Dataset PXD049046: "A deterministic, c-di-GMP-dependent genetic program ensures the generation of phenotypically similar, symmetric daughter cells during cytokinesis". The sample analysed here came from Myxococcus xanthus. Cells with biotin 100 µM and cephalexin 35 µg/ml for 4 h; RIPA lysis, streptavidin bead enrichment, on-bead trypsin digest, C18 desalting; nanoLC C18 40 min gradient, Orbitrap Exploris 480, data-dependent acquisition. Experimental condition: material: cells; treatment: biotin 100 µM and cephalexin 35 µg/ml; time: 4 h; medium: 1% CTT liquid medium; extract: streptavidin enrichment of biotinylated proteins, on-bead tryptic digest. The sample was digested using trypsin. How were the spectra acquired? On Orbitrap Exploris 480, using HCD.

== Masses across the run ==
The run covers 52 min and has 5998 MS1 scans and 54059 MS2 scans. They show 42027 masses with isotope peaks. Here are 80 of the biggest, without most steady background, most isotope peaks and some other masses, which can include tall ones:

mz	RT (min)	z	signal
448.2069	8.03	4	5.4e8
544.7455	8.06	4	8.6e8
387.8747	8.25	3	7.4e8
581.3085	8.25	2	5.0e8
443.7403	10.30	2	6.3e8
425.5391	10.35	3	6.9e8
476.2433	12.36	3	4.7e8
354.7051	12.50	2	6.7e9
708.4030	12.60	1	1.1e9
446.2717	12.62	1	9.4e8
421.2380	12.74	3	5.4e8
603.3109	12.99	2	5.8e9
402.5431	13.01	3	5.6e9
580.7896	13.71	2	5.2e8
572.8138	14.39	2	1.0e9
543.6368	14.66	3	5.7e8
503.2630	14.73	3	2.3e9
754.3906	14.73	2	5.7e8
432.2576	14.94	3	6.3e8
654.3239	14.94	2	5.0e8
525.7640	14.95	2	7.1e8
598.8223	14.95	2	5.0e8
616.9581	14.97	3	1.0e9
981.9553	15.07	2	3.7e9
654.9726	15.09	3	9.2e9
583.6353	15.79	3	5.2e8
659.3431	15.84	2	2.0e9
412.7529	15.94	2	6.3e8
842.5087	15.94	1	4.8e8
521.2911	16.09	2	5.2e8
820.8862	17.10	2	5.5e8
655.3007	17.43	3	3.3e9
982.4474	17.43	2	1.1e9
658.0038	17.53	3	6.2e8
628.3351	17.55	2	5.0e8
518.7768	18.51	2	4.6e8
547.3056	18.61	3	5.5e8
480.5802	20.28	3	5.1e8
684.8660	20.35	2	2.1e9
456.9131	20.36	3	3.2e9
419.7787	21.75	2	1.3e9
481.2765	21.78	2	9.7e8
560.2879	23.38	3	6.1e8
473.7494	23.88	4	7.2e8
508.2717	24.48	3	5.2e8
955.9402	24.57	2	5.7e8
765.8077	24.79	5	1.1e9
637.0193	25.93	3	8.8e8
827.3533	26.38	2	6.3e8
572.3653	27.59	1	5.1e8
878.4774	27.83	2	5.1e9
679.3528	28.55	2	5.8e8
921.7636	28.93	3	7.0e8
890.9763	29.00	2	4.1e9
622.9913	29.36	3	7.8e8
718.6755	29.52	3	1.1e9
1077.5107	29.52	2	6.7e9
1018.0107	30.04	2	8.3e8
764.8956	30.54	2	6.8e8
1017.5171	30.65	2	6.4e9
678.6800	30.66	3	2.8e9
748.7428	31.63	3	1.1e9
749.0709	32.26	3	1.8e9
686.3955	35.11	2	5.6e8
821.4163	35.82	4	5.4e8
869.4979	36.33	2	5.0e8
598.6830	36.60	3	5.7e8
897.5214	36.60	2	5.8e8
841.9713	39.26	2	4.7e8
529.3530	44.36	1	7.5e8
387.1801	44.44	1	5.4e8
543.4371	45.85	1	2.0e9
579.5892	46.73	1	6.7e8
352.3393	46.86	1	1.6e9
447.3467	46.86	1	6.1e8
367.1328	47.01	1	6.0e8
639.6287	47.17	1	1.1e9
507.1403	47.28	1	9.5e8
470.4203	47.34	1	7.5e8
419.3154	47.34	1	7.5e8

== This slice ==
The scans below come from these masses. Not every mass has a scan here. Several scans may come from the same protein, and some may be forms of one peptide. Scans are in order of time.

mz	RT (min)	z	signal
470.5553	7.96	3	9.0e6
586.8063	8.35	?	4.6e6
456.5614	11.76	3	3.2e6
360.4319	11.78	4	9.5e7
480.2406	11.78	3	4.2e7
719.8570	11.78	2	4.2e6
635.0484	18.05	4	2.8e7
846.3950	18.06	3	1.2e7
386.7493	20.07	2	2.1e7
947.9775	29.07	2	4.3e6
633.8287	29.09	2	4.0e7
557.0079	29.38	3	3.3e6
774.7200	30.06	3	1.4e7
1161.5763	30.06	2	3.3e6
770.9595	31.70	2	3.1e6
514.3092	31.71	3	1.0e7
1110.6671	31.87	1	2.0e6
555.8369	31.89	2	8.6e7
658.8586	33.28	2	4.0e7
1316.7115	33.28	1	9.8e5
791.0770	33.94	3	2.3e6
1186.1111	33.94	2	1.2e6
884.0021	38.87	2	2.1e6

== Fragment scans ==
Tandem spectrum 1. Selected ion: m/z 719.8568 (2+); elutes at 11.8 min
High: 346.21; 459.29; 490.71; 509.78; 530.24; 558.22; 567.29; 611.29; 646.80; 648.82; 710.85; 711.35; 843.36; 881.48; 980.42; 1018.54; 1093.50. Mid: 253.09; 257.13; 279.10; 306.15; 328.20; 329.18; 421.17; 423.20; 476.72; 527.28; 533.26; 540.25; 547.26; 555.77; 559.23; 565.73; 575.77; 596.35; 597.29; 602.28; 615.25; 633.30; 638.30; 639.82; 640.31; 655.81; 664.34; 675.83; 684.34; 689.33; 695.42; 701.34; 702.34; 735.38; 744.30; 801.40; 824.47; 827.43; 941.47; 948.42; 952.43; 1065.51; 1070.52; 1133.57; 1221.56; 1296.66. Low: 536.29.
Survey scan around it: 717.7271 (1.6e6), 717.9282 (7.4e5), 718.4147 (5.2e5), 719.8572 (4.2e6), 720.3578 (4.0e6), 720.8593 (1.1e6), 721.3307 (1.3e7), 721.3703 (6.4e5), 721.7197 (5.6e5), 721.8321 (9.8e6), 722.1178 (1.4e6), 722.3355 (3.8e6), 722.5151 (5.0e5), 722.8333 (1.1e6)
Call: AAYDHGEVHLQAK, high
From: DNA-directed RNA polymerase subunit beta' (rpoC, Q1D7U2)
Assignments: 253.09 DH internal, 279.10 YD internal, 306.15 b3, 328.20 y3-H2O, 329.18 y3-NH3, 346.21 y3, 421.17 b4, 423.20 HGEV internal, 459.29 y4, 490.71 b9++, 509.78 y9++, 530.24 a5, 547.26 b10++, 558.22 b5, 567.29 y10++, 596.35 y5, 602.28 b11-H2O++, 611.29 b11++, 615.25 b6, 638.30 b12-NH3++, 639.82 y11-H2O++, 640.31 y11-NH3++, 646.80 b12++, 648.82 y11++, 675.83 y12-NH3++, 684.34 y12++, 695.42 y6, 710.85 precursor-H2O++, 711.35 precursor-NH3++, 744.30 b7, 824.47 y7, 843.36 b8, 881.48 y8, 952.43 a9, 980.42 b9, 1018.54 y9, 1065.51 a10, 1093.50 b10, 1133.57 y10, 1221.56 b11

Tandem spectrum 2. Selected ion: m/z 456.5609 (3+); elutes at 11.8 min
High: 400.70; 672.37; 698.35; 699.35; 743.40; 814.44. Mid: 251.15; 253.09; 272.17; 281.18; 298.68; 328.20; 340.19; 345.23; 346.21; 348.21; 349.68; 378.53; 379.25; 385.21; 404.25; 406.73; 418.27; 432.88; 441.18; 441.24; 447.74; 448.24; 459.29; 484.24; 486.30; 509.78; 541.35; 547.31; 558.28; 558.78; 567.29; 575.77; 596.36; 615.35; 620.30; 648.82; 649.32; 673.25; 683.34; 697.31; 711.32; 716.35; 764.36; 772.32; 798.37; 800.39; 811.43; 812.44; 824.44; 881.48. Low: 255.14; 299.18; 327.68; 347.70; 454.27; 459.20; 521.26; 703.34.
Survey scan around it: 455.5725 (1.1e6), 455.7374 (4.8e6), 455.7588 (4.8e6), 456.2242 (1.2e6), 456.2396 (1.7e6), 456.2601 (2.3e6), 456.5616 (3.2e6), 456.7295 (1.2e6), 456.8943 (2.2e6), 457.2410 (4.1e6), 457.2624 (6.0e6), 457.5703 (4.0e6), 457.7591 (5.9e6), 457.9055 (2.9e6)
Relative to scan 1, this peptide measures about 71.04 Da lighter. The two peak together, so the shorter may have broken off the longer in the ion source. The peaks in common include scan 1's y3, y4, y5, y8, y9++, y10++ and y11++. Shifted by that mass, divided by the ion's charge: scan 1's b7 to 673.25 (b6 here), b8 to 772.32 (b7 here), b11++ to 575.77 (b10++ here).
Call: AYDHGEVHLQAK, high
From: DNA-directed RNA polymerase subunit beta' (rpoC, Q1D7U2)
Assignments: 298.68 y5++, 328.20 y3-H2O, 340.19 y9+++, 346.21 y3, 348.21 y6++, 378.53 y10+++, 432.88 y11+++, 441.24 y8++, 459.29 y4, 509.78 y9++, 558.28 y10-H2O++, 558.78 y10-NH3++, 567.29 y10++, 575.77 b10++, 596.36 y5, 648.82 y11++, 649.32 y11++ isotope, 673.25 b6, 772.32 b7, 881.48 y8

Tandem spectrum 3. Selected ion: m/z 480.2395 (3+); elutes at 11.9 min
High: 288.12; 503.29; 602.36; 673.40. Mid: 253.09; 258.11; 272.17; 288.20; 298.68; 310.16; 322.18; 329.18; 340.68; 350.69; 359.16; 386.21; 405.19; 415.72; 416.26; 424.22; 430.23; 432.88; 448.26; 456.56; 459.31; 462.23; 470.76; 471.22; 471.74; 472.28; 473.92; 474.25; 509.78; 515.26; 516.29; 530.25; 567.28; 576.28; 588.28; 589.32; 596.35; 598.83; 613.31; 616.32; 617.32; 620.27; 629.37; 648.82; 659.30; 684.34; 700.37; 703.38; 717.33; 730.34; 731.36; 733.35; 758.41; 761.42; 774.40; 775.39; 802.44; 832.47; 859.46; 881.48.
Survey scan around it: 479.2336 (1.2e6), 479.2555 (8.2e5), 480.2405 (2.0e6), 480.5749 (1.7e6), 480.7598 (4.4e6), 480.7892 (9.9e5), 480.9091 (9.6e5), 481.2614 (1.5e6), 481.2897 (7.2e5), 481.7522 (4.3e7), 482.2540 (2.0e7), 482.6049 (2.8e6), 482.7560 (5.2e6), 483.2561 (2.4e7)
The same neutral mass as scan 1, in a different charge state and at about the same time. Recurring here: scan 1's y5, y8, y9++, y10++, y11++ and y12++.
Call: AAYDHGEVHLQAK, fairly high
From: DNA-directed RNA polymerase subunit beta' (rpoC, Q1D7U2)
Assignments: 298.68 y5++, 329.18 y3-NH3, 432.88 y11+++, 456.56 y12+++, 509.78 y9++, 567.28 y10++, 596.35 y5, 648.82 y11++, 684.34 y12++, 881.48 y8
Likely also present: TGEAVSGALR, charge 2, m/z 480.76; its peaks: 288.12 b3, 288.20 y2, 359.16 b4, 416.26 y4, 503.29 y5, 602.36 y6, 673.40 y7, 802.44 y8, 859.46 y9

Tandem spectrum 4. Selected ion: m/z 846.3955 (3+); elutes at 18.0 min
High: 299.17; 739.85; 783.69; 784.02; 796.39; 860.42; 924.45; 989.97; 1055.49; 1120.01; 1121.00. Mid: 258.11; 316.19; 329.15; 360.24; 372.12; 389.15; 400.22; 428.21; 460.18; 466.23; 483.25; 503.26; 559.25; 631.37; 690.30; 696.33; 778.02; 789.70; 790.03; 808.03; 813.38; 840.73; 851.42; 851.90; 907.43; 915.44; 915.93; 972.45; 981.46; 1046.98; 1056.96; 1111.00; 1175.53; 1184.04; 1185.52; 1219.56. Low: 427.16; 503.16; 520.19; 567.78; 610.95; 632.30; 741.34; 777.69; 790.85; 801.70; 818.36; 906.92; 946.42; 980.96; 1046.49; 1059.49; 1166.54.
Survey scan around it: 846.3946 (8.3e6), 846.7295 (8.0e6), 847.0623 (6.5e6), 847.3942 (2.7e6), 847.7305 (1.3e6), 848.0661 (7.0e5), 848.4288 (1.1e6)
Call: VAQEMMQQISQEETTGDRDGKR, high
From: DNA-directed RNA polymerase subunit beta' (rpoC, Q1D7U2)
Assignments: 258.11 QE internal, 299.17 b3, 316.19 y5++, 329.15 AQE internal, 360.24 y3, 389.15 QEM internal, 400.22 a4, 428.21 b4, 460.18 AQEM internal, 503.26 y9++, 520.19 QEMM internal, 559.25 b5, 567.78 y10++, 631.37 y5, 632.30 y11++, 690.30 b6, 696.33 y12++, 739.85 y13++, 789.70 y20+++, 796.39 y14++, 813.38 y21+++, 818.36 b7, 840.73 precursor-NH3+++, 851.42 y15-H2O++, 851.90 y15-NH3++, 860.42 y15++, 915.44 y16-H2O++, 915.93 y16-NH3++, 924.45 y16++, 946.42 b8, 980.96 y17-H2O++, 981.46 y17-NH3++, 989.97 y17++, 1046.49 y18-H2O++, 1046.98 y18-NH3++, 1055.49 y18++, 1059.49 b9, 1111.00 y19-H2O++, 1120.01 y19++, 1175.53 y20-NH3++, 1184.04 y20++, 1219.56 y21++

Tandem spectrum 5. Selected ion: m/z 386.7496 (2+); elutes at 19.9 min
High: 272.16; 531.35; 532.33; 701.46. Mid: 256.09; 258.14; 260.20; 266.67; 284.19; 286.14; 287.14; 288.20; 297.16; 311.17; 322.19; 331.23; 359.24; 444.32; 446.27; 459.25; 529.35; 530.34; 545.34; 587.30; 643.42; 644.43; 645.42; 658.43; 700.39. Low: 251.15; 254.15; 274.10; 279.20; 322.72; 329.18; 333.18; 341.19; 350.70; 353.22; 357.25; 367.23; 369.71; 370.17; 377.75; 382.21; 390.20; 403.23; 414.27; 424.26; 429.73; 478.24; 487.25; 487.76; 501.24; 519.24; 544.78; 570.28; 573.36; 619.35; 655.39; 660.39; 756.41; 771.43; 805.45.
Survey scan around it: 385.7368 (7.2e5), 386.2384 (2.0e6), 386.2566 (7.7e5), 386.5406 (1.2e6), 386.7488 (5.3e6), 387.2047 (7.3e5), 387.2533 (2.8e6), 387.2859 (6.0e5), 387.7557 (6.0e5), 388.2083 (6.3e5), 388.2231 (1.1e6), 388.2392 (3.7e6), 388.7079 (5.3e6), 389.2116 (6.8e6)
Call: AGISIALK, high
From: DNA-directed RNA polymerase subunit beta' (rpoC, Q1D7U2)
Assignments: 254.15 SIA-H2O internal, 258.14 GIS internal, 260.20 y2, 272.16 SIA internal, 311.17 b4-H2O, 322.72 y6++, 329.18 b4, 331.23 y3, 377.75 precursor-H2O++, 424.26 b5-H2O, 444.32 y4, 531.35 y5, 644.43 y6, 701.46 y7

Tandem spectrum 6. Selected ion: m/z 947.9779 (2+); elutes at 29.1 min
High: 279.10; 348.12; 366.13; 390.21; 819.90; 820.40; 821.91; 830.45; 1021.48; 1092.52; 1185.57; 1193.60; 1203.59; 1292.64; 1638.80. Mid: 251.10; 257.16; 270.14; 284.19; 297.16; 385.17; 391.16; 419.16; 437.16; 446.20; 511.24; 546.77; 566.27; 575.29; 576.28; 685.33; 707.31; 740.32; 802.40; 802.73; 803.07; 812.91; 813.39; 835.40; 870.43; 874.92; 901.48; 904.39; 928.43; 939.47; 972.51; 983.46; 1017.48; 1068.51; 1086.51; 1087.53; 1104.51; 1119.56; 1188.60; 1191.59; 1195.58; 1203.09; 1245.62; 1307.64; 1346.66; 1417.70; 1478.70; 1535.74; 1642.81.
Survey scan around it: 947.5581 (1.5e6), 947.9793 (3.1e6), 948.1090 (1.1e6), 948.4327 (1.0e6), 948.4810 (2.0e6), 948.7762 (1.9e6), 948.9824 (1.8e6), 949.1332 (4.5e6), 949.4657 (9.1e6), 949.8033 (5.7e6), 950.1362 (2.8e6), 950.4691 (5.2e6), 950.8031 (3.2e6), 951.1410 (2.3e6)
Call: KQPSFNPIYIMADSGAR, high
From: DNA-directed RNA polymerase subunit beta' (rpoC, Q1D7U2)
Assignments: 257.16 b2, 390.21 y4, 446.20 PSFN internal, 576.28 y6, 685.33 b6-NH3, 707.31 y7, 819.90 y15++, 820.40 y8, 874.92 y16-H2O++, 939.47 precursor-NH3++, 983.46 y9, 1193.60 y11, 1307.64 y12, 1638.80 y15

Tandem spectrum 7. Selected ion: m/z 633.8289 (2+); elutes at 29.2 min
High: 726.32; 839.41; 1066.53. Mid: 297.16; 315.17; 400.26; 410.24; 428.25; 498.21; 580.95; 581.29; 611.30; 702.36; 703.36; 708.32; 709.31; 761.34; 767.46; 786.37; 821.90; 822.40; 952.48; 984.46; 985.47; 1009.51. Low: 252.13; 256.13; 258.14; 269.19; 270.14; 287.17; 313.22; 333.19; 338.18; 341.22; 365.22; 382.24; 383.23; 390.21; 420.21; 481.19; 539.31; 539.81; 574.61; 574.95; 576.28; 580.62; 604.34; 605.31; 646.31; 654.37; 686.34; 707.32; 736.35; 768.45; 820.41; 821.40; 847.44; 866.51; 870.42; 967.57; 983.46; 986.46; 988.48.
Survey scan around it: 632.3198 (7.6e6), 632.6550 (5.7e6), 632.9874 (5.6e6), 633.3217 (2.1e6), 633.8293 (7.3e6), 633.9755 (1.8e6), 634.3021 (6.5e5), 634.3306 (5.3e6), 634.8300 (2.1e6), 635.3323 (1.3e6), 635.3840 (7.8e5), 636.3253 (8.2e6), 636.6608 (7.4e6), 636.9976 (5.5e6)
Call: SLGGLIDLC(+57.02)YR, high
From: DNA-directed RNA polymerase subunit beta' (rpoC, Q1D7U2)
Assignments: 258.14 b3, 287.17 a4, 297.16 b4-H2O, 315.17 b4, 338.18 y2, 341.22 LGGL internal, 400.26 a5, 410.24 b5-H2O, 420.21 y6++, 428.25 b5, 481.19 y3-NH3, 498.21 y3, 611.30 y4, 726.32 y5, 821.40 y6-H2O, 839.41 y6, 952.48 y7, 1009.51 y8, 1066.53 y9
Likely also present: KQPSFNPIYIMADSGAR, charge 3, m/z 632.32; its peaks: 390.21 y4, 576.28 y6, 702.36 b6, 707.32 y7, 983.46 y9

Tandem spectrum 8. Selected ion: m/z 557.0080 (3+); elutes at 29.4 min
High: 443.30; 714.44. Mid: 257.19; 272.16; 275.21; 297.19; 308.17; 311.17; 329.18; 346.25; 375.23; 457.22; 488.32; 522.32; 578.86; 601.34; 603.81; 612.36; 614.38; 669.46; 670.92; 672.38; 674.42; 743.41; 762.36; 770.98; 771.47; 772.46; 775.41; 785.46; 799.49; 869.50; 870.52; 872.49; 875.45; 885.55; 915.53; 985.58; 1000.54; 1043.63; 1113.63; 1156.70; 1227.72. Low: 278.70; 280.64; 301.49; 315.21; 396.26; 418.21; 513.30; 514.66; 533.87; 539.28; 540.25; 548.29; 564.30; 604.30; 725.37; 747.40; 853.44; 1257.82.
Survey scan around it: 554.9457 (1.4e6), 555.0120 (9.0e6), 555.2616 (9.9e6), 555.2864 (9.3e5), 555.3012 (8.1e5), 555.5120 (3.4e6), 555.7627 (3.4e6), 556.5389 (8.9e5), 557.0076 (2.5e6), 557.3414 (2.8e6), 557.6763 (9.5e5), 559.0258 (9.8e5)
Compared with scan 5, the neutral mass is about 896.52 Da heavier. The peaks in common include that scan's b4. Moved by the same mass, divided by the ion's charge: scan 5's y2 to 1156.70 (y10 here), y6++ to 770.98 (y14++ here).
Call: AGISIALKDMIIPAKK, high
From: DNA-directed RNA polymerase subunit beta' (rpoC, Q1D7U2)
Assignments: 272.16 SIA internal, 275.21 y2, 278.70 y5++, 297.19 PAK internal, 311.17 b4-H2O, 329.18 b4, 346.25 y3, 443.30 y4, 513.30 b6, 522.32 y9++, 578.86 y10++, 614.38 y11++, 669.46 y6, 670.92 y12++, 714.44 y13++, 770.98 y14++, 799.49 y15++, 869.50 b9, 915.53 y8, 1000.54 b10, 1043.63 y9, 1113.63 b11, 1156.70 y10

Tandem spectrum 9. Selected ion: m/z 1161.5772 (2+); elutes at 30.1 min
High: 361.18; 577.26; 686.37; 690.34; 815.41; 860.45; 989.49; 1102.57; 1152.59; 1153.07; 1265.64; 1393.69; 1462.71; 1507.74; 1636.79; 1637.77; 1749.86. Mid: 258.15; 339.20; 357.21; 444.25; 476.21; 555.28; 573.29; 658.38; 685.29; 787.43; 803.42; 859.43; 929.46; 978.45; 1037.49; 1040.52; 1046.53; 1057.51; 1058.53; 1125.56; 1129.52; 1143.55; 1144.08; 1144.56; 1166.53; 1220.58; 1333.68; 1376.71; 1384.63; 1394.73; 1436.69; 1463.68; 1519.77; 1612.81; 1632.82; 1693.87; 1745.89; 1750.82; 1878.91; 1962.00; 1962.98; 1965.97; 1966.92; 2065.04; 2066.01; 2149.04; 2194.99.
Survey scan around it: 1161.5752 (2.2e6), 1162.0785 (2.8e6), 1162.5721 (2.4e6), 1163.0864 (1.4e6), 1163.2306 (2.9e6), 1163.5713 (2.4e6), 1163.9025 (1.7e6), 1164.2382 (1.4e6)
Call: KEVSEIENQYLEGLITDGER, high
From: DNA-directed RNA polymerase subunit beta' (rpoC, Q1D7U2)
Assignments: 258.15 b2, 339.20 b3-H2O, 357.21 b3, 361.18 y3, 444.25 b4, 476.21 y4, 555.28 b5-H2O, 573.29 b5, 577.26 y5, 658.38 a6, 686.37 b6, 690.34 y6, 803.42 y7, 815.41 b7, 860.45 y8, 929.46 b8, 989.49 y9, 1057.51 b9, 1102.57 y10, 1152.59 precursor-H2O++, 1153.07 precursor-NH3++, 1220.58 b10, 1265.64 y11, 1333.68 b11, 1393.69 y12, 1462.71 b12, 1507.74 y13, 1632.82 b14, 1636.79 y14, 1745.89 b15, 1749.86 y15, 1878.91 y16, 1962.00 b17, 1965.97 y17, 2065.04 y18

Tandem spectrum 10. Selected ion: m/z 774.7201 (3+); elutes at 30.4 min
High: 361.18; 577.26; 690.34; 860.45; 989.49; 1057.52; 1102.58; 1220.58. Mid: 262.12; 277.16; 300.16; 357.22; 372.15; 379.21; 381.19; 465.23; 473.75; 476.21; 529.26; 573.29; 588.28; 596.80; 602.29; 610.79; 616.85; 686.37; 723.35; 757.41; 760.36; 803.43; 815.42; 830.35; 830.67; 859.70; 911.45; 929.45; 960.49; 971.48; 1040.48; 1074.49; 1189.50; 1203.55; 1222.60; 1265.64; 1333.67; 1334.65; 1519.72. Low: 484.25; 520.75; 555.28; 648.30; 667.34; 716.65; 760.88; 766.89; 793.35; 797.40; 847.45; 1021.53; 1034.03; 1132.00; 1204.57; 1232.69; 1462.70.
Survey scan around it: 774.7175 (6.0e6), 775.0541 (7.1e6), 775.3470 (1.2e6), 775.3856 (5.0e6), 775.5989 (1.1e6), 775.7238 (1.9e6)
Same neutral mass as scan 9, in a different charge state and at about the same time. Shared peaks include that scan's y4, y5, y6, y7, y8, y9, y10 and y11.
Call: KEVSEIENQYLEGLITDGER, high
From: DNA-directed RNA polymerase subunit beta' (rpoC, Q1D7U2)
Assignments: 277.16 YL internal, 300.16 LEG internal, 357.22 b3, 361.18 y3, 372.15 ENQ internal, 465.23 b8++, 476.21 y4, 520.75 b9-NH3++, 529.26 b9++, 555.28 b5-H2O, 573.29 b5, 577.26 y5, 602.29 b10-NH3++, 610.79 b10++, 667.34 b11++, 686.37 b6, 690.34 y6, 723.35 b12-NH3++, 760.36 b13++, 797.40 b7-H2O, 803.43 y7, 815.42 b7, 860.45 y8, 911.45 b8-H2O, 929.45 b8, 971.48 y9-H2O, 989.49 y9, 1040.48 b9-NH3, 1057.52 b9, 1102.58 y10, 1203.55 b10-NH3, 1220.58 b10, 1265.64 y11, 1333.67 b11, 1462.70 b12, 1519.72 b13

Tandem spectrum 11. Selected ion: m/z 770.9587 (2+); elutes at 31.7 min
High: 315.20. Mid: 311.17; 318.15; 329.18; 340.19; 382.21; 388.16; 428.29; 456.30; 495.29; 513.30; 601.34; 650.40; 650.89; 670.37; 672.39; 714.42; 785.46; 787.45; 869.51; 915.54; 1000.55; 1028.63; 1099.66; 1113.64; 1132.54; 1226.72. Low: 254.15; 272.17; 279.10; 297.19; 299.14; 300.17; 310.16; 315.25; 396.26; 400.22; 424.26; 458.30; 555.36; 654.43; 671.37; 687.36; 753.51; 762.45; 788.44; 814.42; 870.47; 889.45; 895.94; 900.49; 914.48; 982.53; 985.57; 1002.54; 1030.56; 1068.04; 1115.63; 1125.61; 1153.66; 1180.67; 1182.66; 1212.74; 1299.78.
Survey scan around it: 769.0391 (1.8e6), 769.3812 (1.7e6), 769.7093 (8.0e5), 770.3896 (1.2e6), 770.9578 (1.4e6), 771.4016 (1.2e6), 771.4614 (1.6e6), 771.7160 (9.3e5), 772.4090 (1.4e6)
Relative to scan 8, this peptide measures about 128.10 Da lighter. The peaks in common include scan 8's b4, b6, b9, b10 and b11. Moved by the same mass, divided by the ion's charge: scan 8's y4 to 315.20 (y3 here), y8 to 787.45 (y7 here), y9 to 915.54 (y8 here), y13++ to 650.40 (y12++ here).
Call: AGISIALKDMIIPAK, high
From: DNA-directed RNA polymerase subunit beta' (rpoC, Q1D7U2)
Assignments: 297.19 y3-H2O, 311.17 b4-H2O, 315.20 y3, 329.18 b4, 424.26 b5-H2O, 428.29 y4, 495.29 b6-H2O, 513.30 b6, 650.40 y12++, 650.89 y12++ isotope, 762.45 precursor-NH3++, 787.45 y7, 869.51 b9, 915.54 y8, 1000.55 b10, 1028.63 y9, 1099.66 y10, 1113.64 b11, 1212.74 y11, 1226.72 b12, 1299.78 y12

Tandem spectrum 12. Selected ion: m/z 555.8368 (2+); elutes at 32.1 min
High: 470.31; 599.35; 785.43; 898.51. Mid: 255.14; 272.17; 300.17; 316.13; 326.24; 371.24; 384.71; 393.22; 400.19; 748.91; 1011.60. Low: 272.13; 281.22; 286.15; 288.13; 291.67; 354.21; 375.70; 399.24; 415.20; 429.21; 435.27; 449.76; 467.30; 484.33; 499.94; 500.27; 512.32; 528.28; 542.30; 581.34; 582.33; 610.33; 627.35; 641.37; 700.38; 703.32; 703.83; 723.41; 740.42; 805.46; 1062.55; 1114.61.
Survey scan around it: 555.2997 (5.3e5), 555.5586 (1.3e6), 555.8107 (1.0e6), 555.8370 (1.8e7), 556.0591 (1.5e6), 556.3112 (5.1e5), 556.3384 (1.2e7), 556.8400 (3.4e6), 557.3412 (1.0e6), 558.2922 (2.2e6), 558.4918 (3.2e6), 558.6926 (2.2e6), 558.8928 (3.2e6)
Call: VLLWEVVPR, high
From: DNA-directed RNA polymerase subunit beta' (rpoC, Q1D7U2)
Assignments: 255.14 y2-NH3, 272.17 y2, 288.13 WE-CO internal, 300.17 LW internal, 316.13 WE internal, 326.24 b3, 354.21 y3-NH3, 371.24 y3, 384.71 y6-NH3++, 393.22 y6++, 415.20 WEV internal, 429.21 LWE internal, 449.76 y7++, 470.31 y4, 484.33 a4, 512.32 b4, 528.28 LWEV internal, 542.30 LLWE internal, 581.34 y5-H2O, 582.33 y5-NH3, 599.35 y5, 641.37 b5, 785.43 y6, 898.51 y7, 1011.60 y8

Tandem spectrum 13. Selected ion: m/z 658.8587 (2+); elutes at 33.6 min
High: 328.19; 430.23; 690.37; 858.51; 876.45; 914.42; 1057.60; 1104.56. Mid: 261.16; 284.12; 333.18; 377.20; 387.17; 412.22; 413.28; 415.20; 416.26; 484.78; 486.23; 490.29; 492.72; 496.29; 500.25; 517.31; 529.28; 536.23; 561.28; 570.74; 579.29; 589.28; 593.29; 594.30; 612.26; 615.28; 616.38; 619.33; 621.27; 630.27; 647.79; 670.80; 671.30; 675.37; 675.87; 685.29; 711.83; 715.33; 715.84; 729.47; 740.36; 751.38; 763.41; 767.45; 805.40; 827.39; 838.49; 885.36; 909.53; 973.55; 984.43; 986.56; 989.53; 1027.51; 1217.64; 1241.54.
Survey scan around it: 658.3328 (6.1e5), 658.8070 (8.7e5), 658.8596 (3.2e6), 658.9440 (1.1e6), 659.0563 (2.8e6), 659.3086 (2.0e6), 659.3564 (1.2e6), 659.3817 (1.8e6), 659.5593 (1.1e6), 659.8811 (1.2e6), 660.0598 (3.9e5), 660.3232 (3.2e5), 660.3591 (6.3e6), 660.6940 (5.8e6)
Call: VIDIWAEITEK, high
From: DNA-directed RNA polymerase subunit beta' (rpoC, Q1D7U2)
Assignments: 328.19 b3, 377.20 y3, 387.17 WAE internal, 486.23 DIWA internal, 490.29 y4, 500.25 IWAE internal, 619.33 y5, 690.37 y6, 876.45 y7, 989.53 y8, 1104.56 y9, 1217.64 y10
Likely also present: LFAQELVTGLAR, charge 2, m/z 659.38; its peaks: 261.16 b2, 416.26 y4, 517.31 y5, 729.47 y7, 858.51 y8, 986.56 y9, 1057.60 y10

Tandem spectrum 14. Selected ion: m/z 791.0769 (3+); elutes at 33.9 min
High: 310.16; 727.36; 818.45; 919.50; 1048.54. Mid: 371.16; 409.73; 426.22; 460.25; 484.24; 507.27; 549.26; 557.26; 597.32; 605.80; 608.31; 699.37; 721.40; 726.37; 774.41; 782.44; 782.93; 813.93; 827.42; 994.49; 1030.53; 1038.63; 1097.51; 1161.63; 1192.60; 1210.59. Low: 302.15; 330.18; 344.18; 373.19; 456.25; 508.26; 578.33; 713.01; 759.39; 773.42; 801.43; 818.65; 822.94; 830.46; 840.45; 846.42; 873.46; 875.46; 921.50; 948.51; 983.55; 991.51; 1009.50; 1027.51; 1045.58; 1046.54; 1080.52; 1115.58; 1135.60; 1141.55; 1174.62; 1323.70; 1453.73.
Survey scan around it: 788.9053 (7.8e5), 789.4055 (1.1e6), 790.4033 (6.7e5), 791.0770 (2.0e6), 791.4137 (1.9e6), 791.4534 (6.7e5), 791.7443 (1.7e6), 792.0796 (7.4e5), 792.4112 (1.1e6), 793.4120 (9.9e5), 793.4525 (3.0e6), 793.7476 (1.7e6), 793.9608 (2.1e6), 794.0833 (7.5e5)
Call: GLMAK(+226.08)PSGEIIETPITANFR, fairly high
From: DNA-directed RNA polymerase subunit beta' (rpoC, Q1D7U2)
Assignments: 302.15 b3, 344.18 IET internal, 371.16 PSGE internal, 373.19 b4, 409.73 y7++, 426.22 AK(+226.08) internal, 460.25 y8++, 484.24 PSGEI internal, 507.27 y4, 549.26 b9++, 557.26 MAK(+226.08) internal, 597.32 PSGEII internal, 605.80 b10++, 608.31 y5, 699.37 a5, 721.40 y6, 727.36 b5, 774.41 y14++, 801.43 y7-NH3, 813.93 y15-H2O++, 818.45 y7, 822.94 y15++, 919.50 y8, 991.51 y16-NH3++, 1030.53 y9-H2O, 1048.54 y9, 1097.51 b9, 1161.63 y10, 1192.60 b10-H2O, 1210.59 b10

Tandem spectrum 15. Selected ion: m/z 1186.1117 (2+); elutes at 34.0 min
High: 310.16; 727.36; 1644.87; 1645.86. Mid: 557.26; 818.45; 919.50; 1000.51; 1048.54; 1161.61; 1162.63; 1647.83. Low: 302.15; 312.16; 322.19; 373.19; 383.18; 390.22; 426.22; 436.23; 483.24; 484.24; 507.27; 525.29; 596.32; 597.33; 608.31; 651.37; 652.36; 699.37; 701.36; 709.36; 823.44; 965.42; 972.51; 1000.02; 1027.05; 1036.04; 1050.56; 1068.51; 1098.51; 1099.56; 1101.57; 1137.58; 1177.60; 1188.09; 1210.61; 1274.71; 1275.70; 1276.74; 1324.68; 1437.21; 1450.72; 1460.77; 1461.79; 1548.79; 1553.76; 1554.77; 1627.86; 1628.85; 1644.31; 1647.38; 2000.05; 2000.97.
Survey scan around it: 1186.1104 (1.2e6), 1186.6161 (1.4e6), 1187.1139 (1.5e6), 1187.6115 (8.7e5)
The same neutral mass as scan 14, in a different charge state and at about the same time. Recurring here: scan 14's b5, b10, y4, y5, y7, y8, y9 and y10.
Call: GLMAK(+226.08)PSGEIIETPITANFR, fairly high
From: DNA-directed RNA polymerase subunit beta' (rpoC, Q1D7U2)
Assignments: 302.15 b3, 322.19 y2, 373.19 b4, 436.23 y3, 484.24 PSGEI internal, 507.27 y4, 557.26 MAK(+226.08) internal, 597.33 PSGEII internal, 608.31 y5, 699.37 a5, 709.36 b5-H2O, 727.36 b5, 818.45 y7, 919.50 y8, 1000.02 y16++, 1048.54 y9, 1161.61 y10, 1177.60 precursor-NH3++, 1210.61 b10, 1274.71 y11, 1460.77 y13, 1553.76 b13, 1554.77 b13 isotope, 1627.86 y15-NH3, 1628.85 y15-NH3 isotope, 1644.87 y15

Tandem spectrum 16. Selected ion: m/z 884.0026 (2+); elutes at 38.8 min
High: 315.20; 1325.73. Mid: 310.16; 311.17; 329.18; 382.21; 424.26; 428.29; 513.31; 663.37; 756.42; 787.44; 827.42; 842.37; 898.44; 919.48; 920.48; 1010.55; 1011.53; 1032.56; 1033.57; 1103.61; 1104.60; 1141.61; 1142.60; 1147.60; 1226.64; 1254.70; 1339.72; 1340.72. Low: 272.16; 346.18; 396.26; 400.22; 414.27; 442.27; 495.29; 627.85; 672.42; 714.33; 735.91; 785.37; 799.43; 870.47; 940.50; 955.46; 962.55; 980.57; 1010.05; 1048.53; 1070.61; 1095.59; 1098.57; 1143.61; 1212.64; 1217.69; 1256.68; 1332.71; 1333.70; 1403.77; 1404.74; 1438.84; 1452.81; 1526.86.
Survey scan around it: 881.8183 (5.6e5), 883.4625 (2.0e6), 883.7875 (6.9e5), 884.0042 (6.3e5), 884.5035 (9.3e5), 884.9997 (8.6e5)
Against scan 11, the neutral mass is about 226.09 Da heavier. The peaks in common include scan 11's b4, b6, y3, y4 and y7. Shifted by that mass: scan 11's b9 to 1095.59, b10 to 1226.64, b11 to 1339.72, b12 to 1452.81, y8 to 1141.61.
Call: AGISIALK(+226.08)DMIIPAK, fairly high
From: DNA-directed RNA polymerase subunit beta' (rpoC, Q1D7U2)
Assignments: 272.16 SIA internal, 311.17 b4-H2O, 315.20 y3, 329.18 b4, 414.27 a5, 424.26 b5-H2O, 428.29 y4, 442.27 b5, 495.29 b6-H2O, 513.31 b6, 627.85 y9++, 663.37 y10++, 672.42 y6, 714.33 LK(+226.08)DM internal, 787.44 y7, 962.55 b8-H2O, 980.57 b8, 1095.59 b9, 1141.61 y8, 1226.64 b10, 1254.70 y9, 1325.73 y10, 1339.72 b11, 1340.72 b11 isotope, 1438.84 y11, 1452.81 b12

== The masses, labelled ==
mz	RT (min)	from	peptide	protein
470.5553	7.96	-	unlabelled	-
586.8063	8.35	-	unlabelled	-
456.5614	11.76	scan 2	AYDHGEVHLQAK	rpoC
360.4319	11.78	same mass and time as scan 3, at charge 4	AAYDHGEVHLQAK	rpoC
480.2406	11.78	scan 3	AAYDHGEVHLQAK	rpoC
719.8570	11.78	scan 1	AAYDHGEVHLQAK	rpoC
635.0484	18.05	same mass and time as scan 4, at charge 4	VAQEMMQQISQEETTGDRDGKR	rpoC
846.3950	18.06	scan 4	VAQEMMQQISQEETTGDRDGKR	rpoC
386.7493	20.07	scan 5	AGISIALK	rpoC
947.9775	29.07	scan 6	KQPSFNPIYIMADSGAR	rpoC
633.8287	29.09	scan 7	SLGGLIDLC(+57.02)YR	rpoC
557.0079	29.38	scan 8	AGISIALKDMIIPAKK	rpoC
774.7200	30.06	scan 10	KEVSEIENQYLEGLITDGER	rpoC
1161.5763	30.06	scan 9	KEVSEIENQYLEGLITDGER	rpoC
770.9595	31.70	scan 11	AGISIALKDMIIPAK	rpoC
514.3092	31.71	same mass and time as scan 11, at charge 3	AGISIALKDMIIPAK	rpoC
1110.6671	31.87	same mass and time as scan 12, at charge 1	VLLWEVVPR	rpoC
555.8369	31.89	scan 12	VLLWEVVPR	rpoC
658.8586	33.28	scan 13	VIDIWAEITEK	rpoC
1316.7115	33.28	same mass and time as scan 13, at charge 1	VIDIWAEITEK	rpoC
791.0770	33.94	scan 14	GLMAK(+226.08)PSGEIIETPITANFR	rpoC
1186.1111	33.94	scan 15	GLMAK(+226.08)PSGEIIETPITANFR	rpoC
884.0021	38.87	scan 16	AGISIALK(+226.08)DMIIPAK	rpoC

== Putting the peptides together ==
- Scans 1, 2, 3, 4, 5, 6, 7, 8, 9, 10, 11, 12, 13, 14, 15 and 16: 12 peptides of DNA-directed RNA polymerase subunit beta' (rpoC, Q1D7U2). These scans cover residues 536-548, 565-573, 588-598, 623-638, 647-666, 670-702, 706-722 and 736-755 of its 1403 residues.